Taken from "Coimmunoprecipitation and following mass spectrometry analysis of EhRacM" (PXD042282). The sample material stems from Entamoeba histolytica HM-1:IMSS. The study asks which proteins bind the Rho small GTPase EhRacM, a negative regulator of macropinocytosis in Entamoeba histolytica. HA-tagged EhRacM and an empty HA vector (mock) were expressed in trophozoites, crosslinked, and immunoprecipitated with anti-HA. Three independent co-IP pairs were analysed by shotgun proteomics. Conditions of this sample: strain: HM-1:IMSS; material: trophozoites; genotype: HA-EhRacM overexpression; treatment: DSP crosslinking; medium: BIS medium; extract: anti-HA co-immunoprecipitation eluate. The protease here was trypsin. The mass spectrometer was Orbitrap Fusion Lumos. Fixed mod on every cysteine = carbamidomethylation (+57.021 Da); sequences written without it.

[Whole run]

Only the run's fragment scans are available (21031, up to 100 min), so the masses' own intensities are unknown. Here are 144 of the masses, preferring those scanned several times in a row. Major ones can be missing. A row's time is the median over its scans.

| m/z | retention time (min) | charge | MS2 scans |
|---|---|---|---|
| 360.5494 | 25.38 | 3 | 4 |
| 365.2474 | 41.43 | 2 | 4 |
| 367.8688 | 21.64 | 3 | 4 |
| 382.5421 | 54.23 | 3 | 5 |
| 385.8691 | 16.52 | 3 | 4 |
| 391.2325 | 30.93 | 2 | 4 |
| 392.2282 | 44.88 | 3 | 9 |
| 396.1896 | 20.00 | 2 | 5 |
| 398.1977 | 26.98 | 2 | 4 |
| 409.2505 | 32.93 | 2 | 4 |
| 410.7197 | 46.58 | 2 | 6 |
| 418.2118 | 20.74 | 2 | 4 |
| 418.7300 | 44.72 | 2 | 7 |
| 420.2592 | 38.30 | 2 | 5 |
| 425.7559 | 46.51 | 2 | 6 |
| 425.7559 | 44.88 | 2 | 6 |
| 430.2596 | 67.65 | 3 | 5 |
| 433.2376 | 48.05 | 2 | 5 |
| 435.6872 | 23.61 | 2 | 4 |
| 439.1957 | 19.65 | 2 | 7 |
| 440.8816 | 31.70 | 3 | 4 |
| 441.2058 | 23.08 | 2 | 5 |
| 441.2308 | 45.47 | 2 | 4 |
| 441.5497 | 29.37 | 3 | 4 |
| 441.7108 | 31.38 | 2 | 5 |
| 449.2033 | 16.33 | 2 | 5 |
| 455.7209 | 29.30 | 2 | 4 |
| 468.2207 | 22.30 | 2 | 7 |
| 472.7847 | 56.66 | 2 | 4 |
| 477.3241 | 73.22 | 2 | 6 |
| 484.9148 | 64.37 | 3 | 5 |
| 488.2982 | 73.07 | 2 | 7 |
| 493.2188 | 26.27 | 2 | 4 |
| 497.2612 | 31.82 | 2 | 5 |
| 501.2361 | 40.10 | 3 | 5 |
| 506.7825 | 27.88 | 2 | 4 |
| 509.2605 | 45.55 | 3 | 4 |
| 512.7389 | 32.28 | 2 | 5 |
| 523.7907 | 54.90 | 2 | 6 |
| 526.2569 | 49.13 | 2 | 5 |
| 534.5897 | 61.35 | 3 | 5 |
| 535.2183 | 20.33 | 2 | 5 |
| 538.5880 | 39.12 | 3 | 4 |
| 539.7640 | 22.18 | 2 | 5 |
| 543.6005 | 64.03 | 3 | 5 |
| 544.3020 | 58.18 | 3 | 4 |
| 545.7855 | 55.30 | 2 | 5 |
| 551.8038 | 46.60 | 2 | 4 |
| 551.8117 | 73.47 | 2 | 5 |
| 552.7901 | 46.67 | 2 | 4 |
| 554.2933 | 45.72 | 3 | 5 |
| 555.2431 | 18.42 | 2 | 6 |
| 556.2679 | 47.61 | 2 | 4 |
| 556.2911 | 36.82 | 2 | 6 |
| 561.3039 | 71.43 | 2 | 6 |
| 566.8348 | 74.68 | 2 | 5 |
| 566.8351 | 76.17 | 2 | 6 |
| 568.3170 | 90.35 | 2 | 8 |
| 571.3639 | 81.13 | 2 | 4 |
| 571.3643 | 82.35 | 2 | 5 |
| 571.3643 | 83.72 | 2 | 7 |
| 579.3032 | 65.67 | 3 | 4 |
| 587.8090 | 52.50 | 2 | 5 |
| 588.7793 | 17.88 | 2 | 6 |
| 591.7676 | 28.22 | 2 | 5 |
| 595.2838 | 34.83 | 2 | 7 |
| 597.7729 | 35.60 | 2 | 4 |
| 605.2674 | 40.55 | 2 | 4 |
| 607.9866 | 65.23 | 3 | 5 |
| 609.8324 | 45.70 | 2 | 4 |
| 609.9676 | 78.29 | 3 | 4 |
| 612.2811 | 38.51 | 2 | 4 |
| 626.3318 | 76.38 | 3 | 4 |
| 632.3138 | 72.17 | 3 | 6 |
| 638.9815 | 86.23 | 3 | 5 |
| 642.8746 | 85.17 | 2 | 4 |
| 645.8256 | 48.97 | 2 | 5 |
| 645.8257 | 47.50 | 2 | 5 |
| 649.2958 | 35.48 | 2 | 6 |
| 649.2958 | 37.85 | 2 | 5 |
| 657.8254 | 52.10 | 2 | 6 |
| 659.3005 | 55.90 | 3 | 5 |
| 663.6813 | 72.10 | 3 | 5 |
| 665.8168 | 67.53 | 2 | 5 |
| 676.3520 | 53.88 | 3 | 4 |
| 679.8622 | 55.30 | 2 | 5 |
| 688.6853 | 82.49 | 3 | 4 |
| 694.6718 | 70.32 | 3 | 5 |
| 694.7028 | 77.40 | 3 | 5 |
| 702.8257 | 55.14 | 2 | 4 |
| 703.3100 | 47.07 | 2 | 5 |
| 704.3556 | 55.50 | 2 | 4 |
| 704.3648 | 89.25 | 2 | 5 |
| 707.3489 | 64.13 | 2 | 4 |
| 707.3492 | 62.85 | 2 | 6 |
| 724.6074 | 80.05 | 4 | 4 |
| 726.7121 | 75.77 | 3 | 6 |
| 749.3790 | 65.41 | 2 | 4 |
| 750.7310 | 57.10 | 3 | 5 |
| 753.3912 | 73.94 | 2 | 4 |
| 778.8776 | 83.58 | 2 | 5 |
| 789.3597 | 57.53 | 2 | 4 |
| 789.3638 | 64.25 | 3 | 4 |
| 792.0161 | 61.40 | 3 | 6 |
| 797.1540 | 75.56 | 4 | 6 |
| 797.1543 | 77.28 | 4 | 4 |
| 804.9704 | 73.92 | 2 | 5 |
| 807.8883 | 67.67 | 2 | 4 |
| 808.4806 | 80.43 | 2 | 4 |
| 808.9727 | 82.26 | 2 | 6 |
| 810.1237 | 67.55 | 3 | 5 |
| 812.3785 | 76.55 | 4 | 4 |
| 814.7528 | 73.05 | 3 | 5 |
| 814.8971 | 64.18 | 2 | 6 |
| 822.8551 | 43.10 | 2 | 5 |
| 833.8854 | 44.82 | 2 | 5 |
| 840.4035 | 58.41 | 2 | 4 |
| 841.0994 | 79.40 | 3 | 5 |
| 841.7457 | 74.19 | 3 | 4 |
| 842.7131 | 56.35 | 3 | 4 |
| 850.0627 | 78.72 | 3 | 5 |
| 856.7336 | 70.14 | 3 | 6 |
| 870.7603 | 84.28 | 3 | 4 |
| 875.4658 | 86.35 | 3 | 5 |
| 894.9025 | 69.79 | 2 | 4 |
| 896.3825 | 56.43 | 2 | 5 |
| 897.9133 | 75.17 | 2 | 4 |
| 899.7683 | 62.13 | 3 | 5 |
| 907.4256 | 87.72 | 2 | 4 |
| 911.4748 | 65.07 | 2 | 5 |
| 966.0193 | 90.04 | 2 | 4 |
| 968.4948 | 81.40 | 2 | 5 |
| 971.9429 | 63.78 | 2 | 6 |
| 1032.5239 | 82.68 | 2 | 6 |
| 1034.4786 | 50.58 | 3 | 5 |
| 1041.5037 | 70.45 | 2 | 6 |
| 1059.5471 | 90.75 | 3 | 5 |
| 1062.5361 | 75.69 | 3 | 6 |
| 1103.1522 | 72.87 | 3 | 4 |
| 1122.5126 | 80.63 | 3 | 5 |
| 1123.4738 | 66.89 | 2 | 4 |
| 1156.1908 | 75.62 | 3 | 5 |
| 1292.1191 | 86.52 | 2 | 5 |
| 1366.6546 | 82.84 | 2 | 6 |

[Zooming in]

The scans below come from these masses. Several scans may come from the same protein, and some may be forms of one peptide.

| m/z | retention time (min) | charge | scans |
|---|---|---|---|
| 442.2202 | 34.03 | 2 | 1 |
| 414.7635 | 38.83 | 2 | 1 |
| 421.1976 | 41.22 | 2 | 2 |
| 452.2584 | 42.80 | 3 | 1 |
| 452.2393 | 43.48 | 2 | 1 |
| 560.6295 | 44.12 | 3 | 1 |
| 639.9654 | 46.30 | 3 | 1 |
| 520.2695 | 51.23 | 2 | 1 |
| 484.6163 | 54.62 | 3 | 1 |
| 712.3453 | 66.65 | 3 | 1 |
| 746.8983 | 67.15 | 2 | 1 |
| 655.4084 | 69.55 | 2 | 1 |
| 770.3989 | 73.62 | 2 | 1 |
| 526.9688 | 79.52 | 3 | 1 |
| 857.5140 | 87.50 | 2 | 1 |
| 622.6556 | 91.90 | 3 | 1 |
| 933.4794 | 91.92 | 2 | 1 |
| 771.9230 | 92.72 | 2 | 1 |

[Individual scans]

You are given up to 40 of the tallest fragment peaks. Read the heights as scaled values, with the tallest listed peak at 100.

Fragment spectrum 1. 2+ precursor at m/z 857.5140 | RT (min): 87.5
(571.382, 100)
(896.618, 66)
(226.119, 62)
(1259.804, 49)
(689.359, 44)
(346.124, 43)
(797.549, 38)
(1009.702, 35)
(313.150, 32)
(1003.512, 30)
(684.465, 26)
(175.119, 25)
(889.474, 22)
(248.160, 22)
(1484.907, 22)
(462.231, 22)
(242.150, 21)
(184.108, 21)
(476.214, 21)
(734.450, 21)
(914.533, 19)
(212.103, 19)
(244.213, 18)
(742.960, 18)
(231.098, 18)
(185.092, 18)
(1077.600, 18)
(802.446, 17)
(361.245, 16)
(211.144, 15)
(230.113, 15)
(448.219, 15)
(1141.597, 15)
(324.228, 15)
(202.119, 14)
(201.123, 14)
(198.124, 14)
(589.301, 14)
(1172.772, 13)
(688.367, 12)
Candidate sequences:
1) QTPQSYIVLLPLLTK	firm, 99%
Source protein: Uncharacterized protein (EHI_042130, C4M4G7)
Annotated peaks:
mz,ion
571.382,y5
896.618,y8
226.119,int PQ
1259.804,y11
797.549,y7
1009.702,y9
313.150,int PQS
684.465,y6
248.160,y2
1484.907,y13
476.214,int PQSY
734.450,y13-NH3(2+)
212.103,b2-H2O
742.960,y13(2+)
361.245,y3
211.144,int LP
230.113,b2
324.228,int LLP
202.119,a2
198.124,int PQ-CO
589.301,int PQSYI
1172.772,y10
688.367,int PQSYIV

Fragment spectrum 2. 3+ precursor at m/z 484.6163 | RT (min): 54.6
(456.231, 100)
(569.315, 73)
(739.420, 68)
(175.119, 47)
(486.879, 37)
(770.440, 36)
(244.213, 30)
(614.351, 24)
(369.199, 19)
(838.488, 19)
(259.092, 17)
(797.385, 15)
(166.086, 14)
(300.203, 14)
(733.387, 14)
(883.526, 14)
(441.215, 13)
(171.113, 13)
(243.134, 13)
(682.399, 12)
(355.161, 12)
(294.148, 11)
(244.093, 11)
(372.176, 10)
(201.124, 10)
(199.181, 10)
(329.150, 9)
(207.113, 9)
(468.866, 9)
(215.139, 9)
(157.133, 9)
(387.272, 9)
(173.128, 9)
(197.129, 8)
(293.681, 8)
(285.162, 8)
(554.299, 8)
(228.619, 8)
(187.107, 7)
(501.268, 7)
Candidate sequences:
1) LKGESVVGLLSGHR	firm, 99%
Source protein: JAB1/MPN/MOV34 metalloenzyme domain-containing protein (EHI_112800, C4M9L9)
Annotated peaks:
mz,ion
456.231,y4
569.315,y5
739.420,y7
175.119,y1
770.440,b8
614.351,b6
369.199,y3
838.488,y8
883.526,b9
171.113,int GL
682.399,y6
201.124,int LS
173.128,int LS-CO
285.162,y5(2+)
228.619,y4(2+)
187.107,int SV

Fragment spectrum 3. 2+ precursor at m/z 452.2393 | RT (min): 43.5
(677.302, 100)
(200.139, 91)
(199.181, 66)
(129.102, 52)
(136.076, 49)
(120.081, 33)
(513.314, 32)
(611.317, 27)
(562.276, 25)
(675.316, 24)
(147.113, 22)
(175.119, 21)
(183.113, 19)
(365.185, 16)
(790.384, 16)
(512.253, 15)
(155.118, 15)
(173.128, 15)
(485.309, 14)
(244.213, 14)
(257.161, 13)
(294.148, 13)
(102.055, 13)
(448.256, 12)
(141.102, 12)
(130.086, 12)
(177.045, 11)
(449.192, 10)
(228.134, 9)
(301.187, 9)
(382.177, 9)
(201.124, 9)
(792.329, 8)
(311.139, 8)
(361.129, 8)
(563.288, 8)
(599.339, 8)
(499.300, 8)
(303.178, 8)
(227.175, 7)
Candidate sequences:
1) LIDICNR	firm, 99%
Source protein: JAB1/MPN/MOV34 metalloenzyme domain-containing protein (EHI_112800, C4M9L9)
Annotated peaks:
mz,ion
677.302,y5
199.181,a2
562.276,y4
175.119,y1
790.384,y6
449.192,y3
227.175,b2

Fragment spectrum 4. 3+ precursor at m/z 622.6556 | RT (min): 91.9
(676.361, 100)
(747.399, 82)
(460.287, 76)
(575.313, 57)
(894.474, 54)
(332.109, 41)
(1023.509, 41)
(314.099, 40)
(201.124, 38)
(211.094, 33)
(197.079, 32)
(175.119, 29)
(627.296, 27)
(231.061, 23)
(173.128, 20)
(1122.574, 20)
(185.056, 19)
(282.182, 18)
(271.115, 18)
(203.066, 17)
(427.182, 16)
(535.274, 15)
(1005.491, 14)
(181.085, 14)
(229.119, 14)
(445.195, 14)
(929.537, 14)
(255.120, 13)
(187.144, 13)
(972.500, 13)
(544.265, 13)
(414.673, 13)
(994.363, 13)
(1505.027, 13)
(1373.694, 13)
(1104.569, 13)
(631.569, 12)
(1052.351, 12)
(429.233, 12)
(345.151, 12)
Candidate sequences:
1) DDTLVTVVEFATDSVVR	firm, 99%
Source protein: Uncharacterized protein (EHI_042130, C4M4G7)
Annotated peaks:
mz,ion
676.361,y6
747.399,y7
460.287,y4
575.313,y5
894.474,y8
332.109,b3
1023.509,y9
314.099,b3-H2O
201.124,int VT
175.119,y1
627.296,b6-H2O
231.061,b2
173.128,int VT-CO
1122.574,y10
203.066,a2
427.182,b4-H2O
1005.491,y9-H2O
229.119,int VE
445.195,b4
972.500,b9
544.265,b5
1104.569,y10-H2O
429.233,int DTLV

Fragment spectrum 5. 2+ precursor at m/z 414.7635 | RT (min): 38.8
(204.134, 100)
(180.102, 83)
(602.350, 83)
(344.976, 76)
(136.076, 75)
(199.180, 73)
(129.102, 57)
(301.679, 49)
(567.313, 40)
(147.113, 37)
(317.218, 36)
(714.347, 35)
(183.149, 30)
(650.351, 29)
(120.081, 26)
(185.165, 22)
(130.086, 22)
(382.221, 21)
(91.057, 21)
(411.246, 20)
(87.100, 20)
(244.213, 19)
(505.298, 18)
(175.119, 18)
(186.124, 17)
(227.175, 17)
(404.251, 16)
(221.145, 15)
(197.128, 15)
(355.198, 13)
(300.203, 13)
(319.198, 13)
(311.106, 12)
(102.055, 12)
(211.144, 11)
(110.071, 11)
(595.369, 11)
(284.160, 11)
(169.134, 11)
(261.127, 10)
Candidate sequences:
1) ILPSVATK	good, 95%
Source protein: JAB1/MPN/MOV34 metalloenzyme domain-containing protein (EHI_112800, C4M9L9)
Annotated peaks:
mz,ion
602.350,y6
199.180,a2
129.102,y1-H2O
301.679,y6(2+)
147.113,y1
130.086,y1-NH3
505.298,y5
227.175,b2
355.198,int PSVA
319.198,y3
284.160,int PSV
Further peaks fit a co-eluting peptide: IM[+15.9949]YSIGK (2+), giving y2 204.134, b2 261.127, y3 317.218, y4 404.251, y5 567.313, y6 714.347

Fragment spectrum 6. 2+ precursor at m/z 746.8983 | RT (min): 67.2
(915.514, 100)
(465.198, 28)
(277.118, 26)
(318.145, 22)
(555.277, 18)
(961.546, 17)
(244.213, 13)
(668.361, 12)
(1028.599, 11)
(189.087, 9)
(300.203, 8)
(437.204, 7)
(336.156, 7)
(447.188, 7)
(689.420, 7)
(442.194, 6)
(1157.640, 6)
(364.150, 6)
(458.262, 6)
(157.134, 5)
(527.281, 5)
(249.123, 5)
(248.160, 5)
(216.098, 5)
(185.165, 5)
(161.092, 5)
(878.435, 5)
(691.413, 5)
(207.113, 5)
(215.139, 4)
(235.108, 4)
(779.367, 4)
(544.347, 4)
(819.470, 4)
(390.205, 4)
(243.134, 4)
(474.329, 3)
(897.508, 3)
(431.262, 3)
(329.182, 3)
Candidate sequences:
1) TSFEIPESQLITK	firm, 99%
Source protein: COP9 signalosome subunit, putative (EHI_068470, C4LU38)
Annotated peaks:
mz,ion
915.514,y8
465.198,b4
277.118,int FE
318.145,b3-H2O
555.277,int PESQL
668.361,int PESQLI
1028.599,y9
189.087,b2
437.204,a4
336.156,b3
447.188,b4-H2O
689.420,y6
442.194,int PESQ
1157.640,y10
364.150,int SFE
458.262,y8(2+)
249.123,int FE-CO
248.160,y2
216.098,int SQ
161.092,a2
207.113,int SF-CO
215.139,int IT
235.108,int SF
390.205,int FEI
243.134,int EI
474.329,y4
897.508,y8-H2O
329.182,int SQL

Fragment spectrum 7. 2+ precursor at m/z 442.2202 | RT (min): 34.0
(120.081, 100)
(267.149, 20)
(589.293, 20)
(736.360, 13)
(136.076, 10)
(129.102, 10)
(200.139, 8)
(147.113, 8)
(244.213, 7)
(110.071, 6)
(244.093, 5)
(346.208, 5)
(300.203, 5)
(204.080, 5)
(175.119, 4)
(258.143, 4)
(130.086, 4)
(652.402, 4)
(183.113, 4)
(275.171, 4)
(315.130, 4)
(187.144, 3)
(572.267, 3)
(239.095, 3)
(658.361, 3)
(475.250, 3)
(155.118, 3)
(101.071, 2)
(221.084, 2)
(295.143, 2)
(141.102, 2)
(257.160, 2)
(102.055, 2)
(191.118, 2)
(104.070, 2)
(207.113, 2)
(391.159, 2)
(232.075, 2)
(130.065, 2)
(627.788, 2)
Candidate sequences:
1) FFNEAQK	firm, 99%
Source protein: JAB1/MPN/MOV34 metalloenzyme domain-containing protein (EHI_112800, C4M9L9)
Annotated peaks:
mz,ion
120.081,immonium F
267.149,a2
589.293,y5
736.360,y6
129.102,y1-H2O
147.113,y1
244.093,int NE
346.208,y3
258.143,y2-NH3
130.086,y1-NH3
275.171,y2
315.130,int NEA
572.267,y5-NH3
475.250,y4
101.071,immonium Q
295.143,b2
257.160,y2-H2O
102.055,immonium E
391.159,int FNE

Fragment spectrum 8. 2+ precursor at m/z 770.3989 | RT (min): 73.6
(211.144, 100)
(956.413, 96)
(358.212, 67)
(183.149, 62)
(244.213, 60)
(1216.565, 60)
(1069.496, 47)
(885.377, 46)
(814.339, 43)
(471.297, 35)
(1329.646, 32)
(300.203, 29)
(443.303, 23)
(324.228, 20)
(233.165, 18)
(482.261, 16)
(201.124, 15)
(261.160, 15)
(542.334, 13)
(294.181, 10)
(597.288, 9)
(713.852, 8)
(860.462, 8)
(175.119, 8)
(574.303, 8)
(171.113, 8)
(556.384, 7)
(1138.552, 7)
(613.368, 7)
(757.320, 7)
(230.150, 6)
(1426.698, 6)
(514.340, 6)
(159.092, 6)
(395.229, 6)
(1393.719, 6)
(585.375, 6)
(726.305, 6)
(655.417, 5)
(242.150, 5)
Candidate sequences:
1) IPLFIAAGCDSTFK	firm, 99%
Source protein: JAB1/MPN/MOV34 metalloenzyme domain-containing protein (EHI_112800, C4M9L9)
Annotated peaks:
mz,ion
211.144,b2
956.413,y9
358.212,int PLF
183.149,a2
1216.565,y11
1069.496,y10
885.377,y8
814.339,y7
471.297,b4
1329.646,y12
443.303,a4
324.228,b3
233.165,int LF-CO
482.261,y4
261.160,int LF
542.334,int PLFIA
294.181,y2
597.288,y5
713.852,y13(2+)
613.368,int PLFIAA
757.320,y6
1426.698,y13
395.229,y3
655.417,b6

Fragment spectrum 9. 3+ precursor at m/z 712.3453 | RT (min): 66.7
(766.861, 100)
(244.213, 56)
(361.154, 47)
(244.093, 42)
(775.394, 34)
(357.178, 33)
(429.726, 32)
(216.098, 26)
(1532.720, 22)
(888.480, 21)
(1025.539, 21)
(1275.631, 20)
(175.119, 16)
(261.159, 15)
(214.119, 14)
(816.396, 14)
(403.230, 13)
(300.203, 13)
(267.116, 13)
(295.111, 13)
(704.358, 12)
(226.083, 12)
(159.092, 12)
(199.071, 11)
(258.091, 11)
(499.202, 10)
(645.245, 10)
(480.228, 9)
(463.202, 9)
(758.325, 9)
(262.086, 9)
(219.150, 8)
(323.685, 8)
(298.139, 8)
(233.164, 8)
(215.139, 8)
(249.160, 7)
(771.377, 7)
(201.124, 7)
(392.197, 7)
Candidate sequences:
1) NELFVPCSYHIASVDVER	firm, 99%
Source protein: COP9 signalosome subunit, putative (EHI_068470, C4LU38)
Annotated peaks:
mz,ion
766.861,y13(2+)
244.093,b2
775.394,y7
357.178,b3
216.098,a2
1532.720,y13
888.480,y8
1025.539,y9
1275.631,y11
175.119,y1
261.159,int LF
816.396,y14(2+)
403.230,y3
704.358,y6
226.083,b2-H2O
258.091,int PC
645.245,int PCSYH
758.325,int PCSYHI
233.164,int LF-CO

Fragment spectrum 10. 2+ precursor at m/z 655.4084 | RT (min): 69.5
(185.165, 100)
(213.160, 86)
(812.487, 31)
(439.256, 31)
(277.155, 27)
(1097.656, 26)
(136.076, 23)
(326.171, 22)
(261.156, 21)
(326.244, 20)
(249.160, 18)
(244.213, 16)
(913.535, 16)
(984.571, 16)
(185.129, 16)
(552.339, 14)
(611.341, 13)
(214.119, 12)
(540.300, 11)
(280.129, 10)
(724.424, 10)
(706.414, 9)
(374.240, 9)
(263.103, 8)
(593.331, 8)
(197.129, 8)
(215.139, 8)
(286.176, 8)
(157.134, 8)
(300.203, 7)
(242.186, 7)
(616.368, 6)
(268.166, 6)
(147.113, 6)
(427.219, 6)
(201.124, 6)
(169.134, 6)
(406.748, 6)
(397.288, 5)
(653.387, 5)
Candidate sequences:
1) IVLATPVEIIKN	firm, 99%
Source protein: JAB1/MPN/MOV34 metalloenzyme domain-containing protein (EHI_112800, C4M9L9)
Annotated peaks:
mz,ion
185.165,a2
213.160,b2
812.487,y7
439.256,int PVEI
1097.656,y10
326.171,int PVE
261.156,y2
326.244,b3
913.535,y8
984.571,y9
185.129,int LA
552.339,int PVEII
374.240,y3
197.129,int PV
286.176,int LAT
157.134,int LA-CO
242.186,int IK
616.368,y5
268.166,int LAT-H2O
427.219,int TPVE
169.134,int PV-CO
406.748,y7(2+)

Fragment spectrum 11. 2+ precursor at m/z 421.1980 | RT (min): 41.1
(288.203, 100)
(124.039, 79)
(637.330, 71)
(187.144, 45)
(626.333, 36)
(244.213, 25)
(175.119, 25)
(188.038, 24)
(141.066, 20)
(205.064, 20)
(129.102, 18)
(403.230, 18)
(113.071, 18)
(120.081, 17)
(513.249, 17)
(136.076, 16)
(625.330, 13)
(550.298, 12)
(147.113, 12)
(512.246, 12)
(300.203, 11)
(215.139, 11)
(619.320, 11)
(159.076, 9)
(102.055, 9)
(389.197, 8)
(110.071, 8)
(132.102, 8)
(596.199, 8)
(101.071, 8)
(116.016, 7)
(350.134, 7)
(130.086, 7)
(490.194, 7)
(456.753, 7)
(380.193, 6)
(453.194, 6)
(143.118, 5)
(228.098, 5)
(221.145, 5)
Candidate sequences:
1) GM[+15.9949]SFDIR	firm, 99%
Source protein: COP9 signalosome subunit, putative (EHI_068470, C4LU38)
Annotated peaks:
mz,ion
288.203,y2
637.330,y5
175.119,y1
141.066,b2-CH4SO
205.064,b2
403.230,y3
120.081,immonium F
550.298,y4
619.320,y5-H2O
389.197,precursor-CH4SO(2+)
350.134,int SFD
490.194,b5-CH4SO
228.098,b3-CH4SO

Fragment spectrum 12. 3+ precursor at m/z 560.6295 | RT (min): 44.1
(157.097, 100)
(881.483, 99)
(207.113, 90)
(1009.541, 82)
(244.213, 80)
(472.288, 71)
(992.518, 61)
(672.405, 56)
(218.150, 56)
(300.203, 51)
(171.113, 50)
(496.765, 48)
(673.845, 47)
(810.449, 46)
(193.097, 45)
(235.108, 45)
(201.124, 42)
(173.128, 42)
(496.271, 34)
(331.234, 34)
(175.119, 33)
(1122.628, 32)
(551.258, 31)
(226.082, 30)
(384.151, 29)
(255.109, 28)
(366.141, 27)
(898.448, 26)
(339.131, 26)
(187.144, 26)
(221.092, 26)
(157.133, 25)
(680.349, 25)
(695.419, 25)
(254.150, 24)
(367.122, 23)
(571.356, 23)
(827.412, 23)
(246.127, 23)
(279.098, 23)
Candidate sequences:
1) GVENGTIQADNHILAK	firm, 99%
Source protein: COP9 signalosome subunit, putative (EHI_068470, C4LU38)
Annotated peaks:
mz,ion
157.097,b2
881.483,y8
1009.541,y9
992.518,y9-NH3
218.150,y2
496.765,y9-NH3(2+)
810.449,y7
201.124,y2-NH3
496.271,y9-H2O(2+)
331.234,y3
1122.628,y10
695.419,y6

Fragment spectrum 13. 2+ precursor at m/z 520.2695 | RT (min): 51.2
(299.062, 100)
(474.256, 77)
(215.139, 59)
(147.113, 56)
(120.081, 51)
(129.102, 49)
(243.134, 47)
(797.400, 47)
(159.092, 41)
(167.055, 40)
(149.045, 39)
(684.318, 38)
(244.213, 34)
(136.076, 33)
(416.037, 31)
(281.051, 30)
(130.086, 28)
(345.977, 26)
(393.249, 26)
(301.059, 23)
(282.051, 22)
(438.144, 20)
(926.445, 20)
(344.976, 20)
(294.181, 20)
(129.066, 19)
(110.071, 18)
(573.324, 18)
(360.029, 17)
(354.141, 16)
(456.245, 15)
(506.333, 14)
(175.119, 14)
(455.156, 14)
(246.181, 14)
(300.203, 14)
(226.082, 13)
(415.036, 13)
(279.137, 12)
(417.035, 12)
Candidate sequences:
1) LEISSSEFK	firm, 99%
Source protein: Leucine-rich repeat containing protein (EHI_110830, C4LUC9)
Annotated peaks:
mz,ion
215.139,a2
147.113,y1
120.081,immonium F
129.102,y1-H2O
243.134,b2
797.400,y7
684.318,y6
130.086,y1-NH3
926.445,y8
294.181,y2

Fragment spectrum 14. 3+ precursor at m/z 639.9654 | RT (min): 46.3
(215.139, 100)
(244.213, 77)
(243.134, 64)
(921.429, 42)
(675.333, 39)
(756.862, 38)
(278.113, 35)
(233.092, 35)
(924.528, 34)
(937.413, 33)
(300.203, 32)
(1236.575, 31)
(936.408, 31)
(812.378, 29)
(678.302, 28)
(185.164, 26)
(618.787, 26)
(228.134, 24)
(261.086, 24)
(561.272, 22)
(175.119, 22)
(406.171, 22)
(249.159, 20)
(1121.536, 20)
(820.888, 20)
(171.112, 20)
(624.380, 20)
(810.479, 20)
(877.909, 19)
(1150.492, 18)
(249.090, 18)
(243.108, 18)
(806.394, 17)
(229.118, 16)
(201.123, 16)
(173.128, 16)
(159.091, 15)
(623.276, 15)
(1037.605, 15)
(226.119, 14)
Candidate sequences:
1) YNQYLDSIDKENNSSK	firm, 99%
Source protein: Glycerophosphocholine acyltransferase 1 (EHI_109690, C4M3J9)
Annotated peaks:
mz,ion
921.429,y8
675.333,y12(2+)
756.862,y13(2+)
278.113,b2
1236.575,y11
812.378,y14-NH3(2+)
678.302,y6
618.787,y11(2+)
261.086,b2-NH3
561.272,y10(2+)
406.171,b3
1121.536,y10
820.888,y14(2+)
877.909,y15(2+)
806.394,y7

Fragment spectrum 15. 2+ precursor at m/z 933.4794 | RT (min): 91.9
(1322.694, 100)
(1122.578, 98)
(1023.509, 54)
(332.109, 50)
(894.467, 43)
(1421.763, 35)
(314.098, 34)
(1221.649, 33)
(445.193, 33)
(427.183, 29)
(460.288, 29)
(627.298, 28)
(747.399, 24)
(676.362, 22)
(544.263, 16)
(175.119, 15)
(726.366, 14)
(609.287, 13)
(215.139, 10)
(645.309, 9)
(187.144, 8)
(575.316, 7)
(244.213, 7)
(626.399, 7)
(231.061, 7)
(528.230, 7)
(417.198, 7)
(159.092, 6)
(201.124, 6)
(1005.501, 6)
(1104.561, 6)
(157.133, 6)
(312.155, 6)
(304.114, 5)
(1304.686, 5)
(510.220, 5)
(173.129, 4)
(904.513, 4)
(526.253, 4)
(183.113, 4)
The same neutral mass as scan 4, in a different charge state and at about the same time. Shared peaks include scan 4's y1, y4, y5, y6, y7, y8, y9 and y10.
Candidate sequences:
1) DDTLVTVVEFATDSVVR	firm, 99%
Source protein: Uncharacterized protein (EHI_042130, C4M4G7)
Annotated peaks:
mz,ion
1322.694,y12
1122.578,y10
1023.509,y9
332.109,b3
894.467,y8
1421.763,y13
314.098,b3-H2O
1221.649,y11
445.193,b4
427.183,b4-H2O
460.288,y4
627.298,b6-H2O
747.399,y7
676.362,y6
544.263,b5
175.119,y1
726.366,b7-H2O
215.139,int TL
645.309,b6
187.144,int TL-CO
575.316,y5
231.061,b2
417.198,a4
201.124,int VT
1005.501,y9-H2O
1104.561,y10-H2O
304.114,a3
1304.686,y12-H2O
173.129,int VT-CO
526.253,b5-H2O
183.113,int VT-H2O

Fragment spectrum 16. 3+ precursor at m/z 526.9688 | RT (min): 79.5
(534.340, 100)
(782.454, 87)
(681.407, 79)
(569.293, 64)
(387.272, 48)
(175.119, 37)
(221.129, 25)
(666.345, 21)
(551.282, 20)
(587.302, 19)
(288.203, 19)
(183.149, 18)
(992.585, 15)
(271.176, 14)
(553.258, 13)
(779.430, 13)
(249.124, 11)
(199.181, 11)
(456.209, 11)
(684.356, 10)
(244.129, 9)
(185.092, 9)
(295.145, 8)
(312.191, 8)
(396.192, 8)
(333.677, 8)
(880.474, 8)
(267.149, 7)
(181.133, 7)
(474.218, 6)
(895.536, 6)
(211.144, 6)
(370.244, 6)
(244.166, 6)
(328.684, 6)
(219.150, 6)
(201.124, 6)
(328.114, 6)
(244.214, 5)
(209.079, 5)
Candidate sequences:
1) ETDKIPITFFVLR	firm, 99%
Source protein: COP9 signalosome subunit, putative (EHI_068470, C4LU38)
Annotated peaks:
mz,ion
534.340,y4
782.454,y6
681.407,y5
569.293,b5-H2O
387.272,y3
175.119,y1
221.129,int TF-CO
666.345,b6-H2O
587.302,b5
288.203,y2
183.149,int IP-CO
992.585,y8
271.176,y2-NH3
779.430,b7-H2O
249.124,int TF
456.209,b4-H2O
684.356,b6
244.129,int DK
295.145,int FF
312.191,int PIT
396.192,int TFF
333.677,b6-H2O(2+)
880.474,b8-H2O
267.149,int FF-CO
474.218,b4
895.536,y7
211.144,int IP
370.244,y3-NH3
328.114,b3-H2O

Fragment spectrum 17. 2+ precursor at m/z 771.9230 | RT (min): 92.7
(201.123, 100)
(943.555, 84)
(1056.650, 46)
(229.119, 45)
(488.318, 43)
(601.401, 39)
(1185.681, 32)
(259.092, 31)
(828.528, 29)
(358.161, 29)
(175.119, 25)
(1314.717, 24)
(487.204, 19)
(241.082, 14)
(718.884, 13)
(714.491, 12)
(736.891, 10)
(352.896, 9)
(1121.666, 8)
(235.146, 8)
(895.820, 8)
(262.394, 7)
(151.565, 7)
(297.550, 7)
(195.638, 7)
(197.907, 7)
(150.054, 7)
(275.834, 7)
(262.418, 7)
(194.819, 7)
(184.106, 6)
Candidate sequences:
1) DIEEIDNILSLLR	firm, 99%
Source protein: Uncharacterized protein (EHI_042130, C4M4G7)
Annotated peaks:
mz,ion
201.123,a2
943.555,y8
1056.650,y9
229.119,b2
488.318,y4
601.401,y5
1185.681,y10
259.092,int EE
828.528,y7
358.161,b3
175.119,y1
1314.717,y11
487.204,b4
241.082,int EE-H2O
714.491,y6

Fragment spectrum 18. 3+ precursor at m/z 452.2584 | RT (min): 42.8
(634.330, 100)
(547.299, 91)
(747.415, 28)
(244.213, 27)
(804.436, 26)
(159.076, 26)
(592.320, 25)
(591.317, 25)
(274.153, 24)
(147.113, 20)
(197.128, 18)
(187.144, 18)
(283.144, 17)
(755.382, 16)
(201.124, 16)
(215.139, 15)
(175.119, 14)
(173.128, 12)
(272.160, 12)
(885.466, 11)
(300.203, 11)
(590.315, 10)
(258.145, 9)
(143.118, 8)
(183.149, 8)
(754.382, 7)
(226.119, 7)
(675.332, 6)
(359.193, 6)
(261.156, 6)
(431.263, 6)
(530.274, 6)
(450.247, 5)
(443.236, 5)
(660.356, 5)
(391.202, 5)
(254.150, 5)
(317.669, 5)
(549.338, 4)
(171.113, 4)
Candidate sequences:
1) EIVKPIDEGLNK	good, 90%
Source protein: Glycerophosphocholine acyltransferase 1 (EHI_109690, C4M3J9)
Annotated peaks:
mz,ion
147.113,y1
215.139,a2
885.466,y8
675.332,y6
261.156,y2
431.263,y4
443.236,y8(2+)
549.338,b5-H2O
Further peaks fit a co-eluting peptide: TGLSPQFR (2+), giving b2 159.076, y1 175.119, b3 272.160, b4 359.193, y3 450.247, y4 547.299, y5 634.330, y6 747.415, y7 804.436

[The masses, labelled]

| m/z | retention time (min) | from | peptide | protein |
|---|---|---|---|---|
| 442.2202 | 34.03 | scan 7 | FFNEAQK | JAB1/MPN/MOV34 metalloenzyme domain-containing protein (C4M9L9) |
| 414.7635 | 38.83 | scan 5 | ILPSVATK | JAB1/MPN/MOV34 metalloenzyme domain-containing protein (C4M9L9) |
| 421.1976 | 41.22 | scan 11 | GM[+15.9949]SFDIR | COP9 signalosome subunit, putative (C4LU38) |
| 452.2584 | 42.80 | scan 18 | EIVKPIDEGLNK | Glycerophosphocholine acyltransferase 1 (C4M3J9) |
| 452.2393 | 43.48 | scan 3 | LIDICNR | JAB1/MPN/MOV34 metalloenzyme domain-containing protein (C4M9L9) |
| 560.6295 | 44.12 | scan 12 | GVENGTIQADNHILAK | COP9 signalosome subunit, putative (C4LU38) |
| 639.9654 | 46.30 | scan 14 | YNQYLDSIDKENNSSK | Glycerophosphocholine acyltransferase 1 (C4M3J9) |
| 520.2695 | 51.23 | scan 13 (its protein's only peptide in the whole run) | LEISSSEFK | Leucine-rich repeat containing protein (C4LUC9) (rests on one peptide) |
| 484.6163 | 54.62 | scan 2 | LKGESVVGLLSGHR | JAB1/MPN/MOV34 metalloenzyme domain-containing protein (C4M9L9) |
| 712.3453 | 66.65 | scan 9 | NELFVPCSYHIASVDVER | COP9 signalosome subunit, putative (C4LU38) |
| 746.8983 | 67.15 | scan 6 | TSFEIPESQLITK | COP9 signalosome subunit, putative (C4LU38) |
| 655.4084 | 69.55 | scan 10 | IVLATPVEIIKN | JAB1/MPN/MOV34 metalloenzyme domain-containing protein (C4M9L9) |
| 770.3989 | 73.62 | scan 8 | IPLFIAAGCDSTFK | JAB1/MPN/MOV34 metalloenzyme domain-containing protein (C4M9L9) |
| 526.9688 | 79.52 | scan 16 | ETDKIPITFFVLR | COP9 signalosome subunit, putative (C4LU38) |
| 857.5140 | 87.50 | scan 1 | QTPQSYIVLLPLLTK | Uncharacterized protein (C4M4G7) |
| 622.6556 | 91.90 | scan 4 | DDTLVTVVEFATDSVVR | Uncharacterized protein (C4M4G7) |
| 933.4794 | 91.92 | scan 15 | DDTLVTVVEFATDSVVR | Uncharacterized protein (C4M4G7) |
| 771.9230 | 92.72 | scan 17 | DIEEIDNILSLLR | Uncharacterized protein (C4M4G7) |

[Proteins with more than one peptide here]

- Scans 1, 4, 15 and 17: 3 peptides of Uncharacterized protein (EHI_042130, C4M4G7). These scans cover residues 219-235, 346-358 and 422-436 of its 815 residues.
- Scans 2, 3, 5, 7, 8 and 10: 6 peptides of JAB1/MPN/MOV34 metalloenzyme domain-containing protein (EHI_112800, C4M9L9). These scans cover residues 9-37, 101-121 and 153-164 of its 164 residues.
- Scans 6, 9, 11, 12 and 16: 5 peptides of COP9 signalosome subunit, putative (EHI_068470, C4LU38). These scans cover residues 52-64, 125-155, 198-213 and 287-293 of its 310 residues.
- Scans 14 and 18: 2 peptides of Glycerophosphocholine acyltransferase 1 (EHI_109690, C4M3J9). These scans cover residues 58-69 and 338-353 of its 391 residues.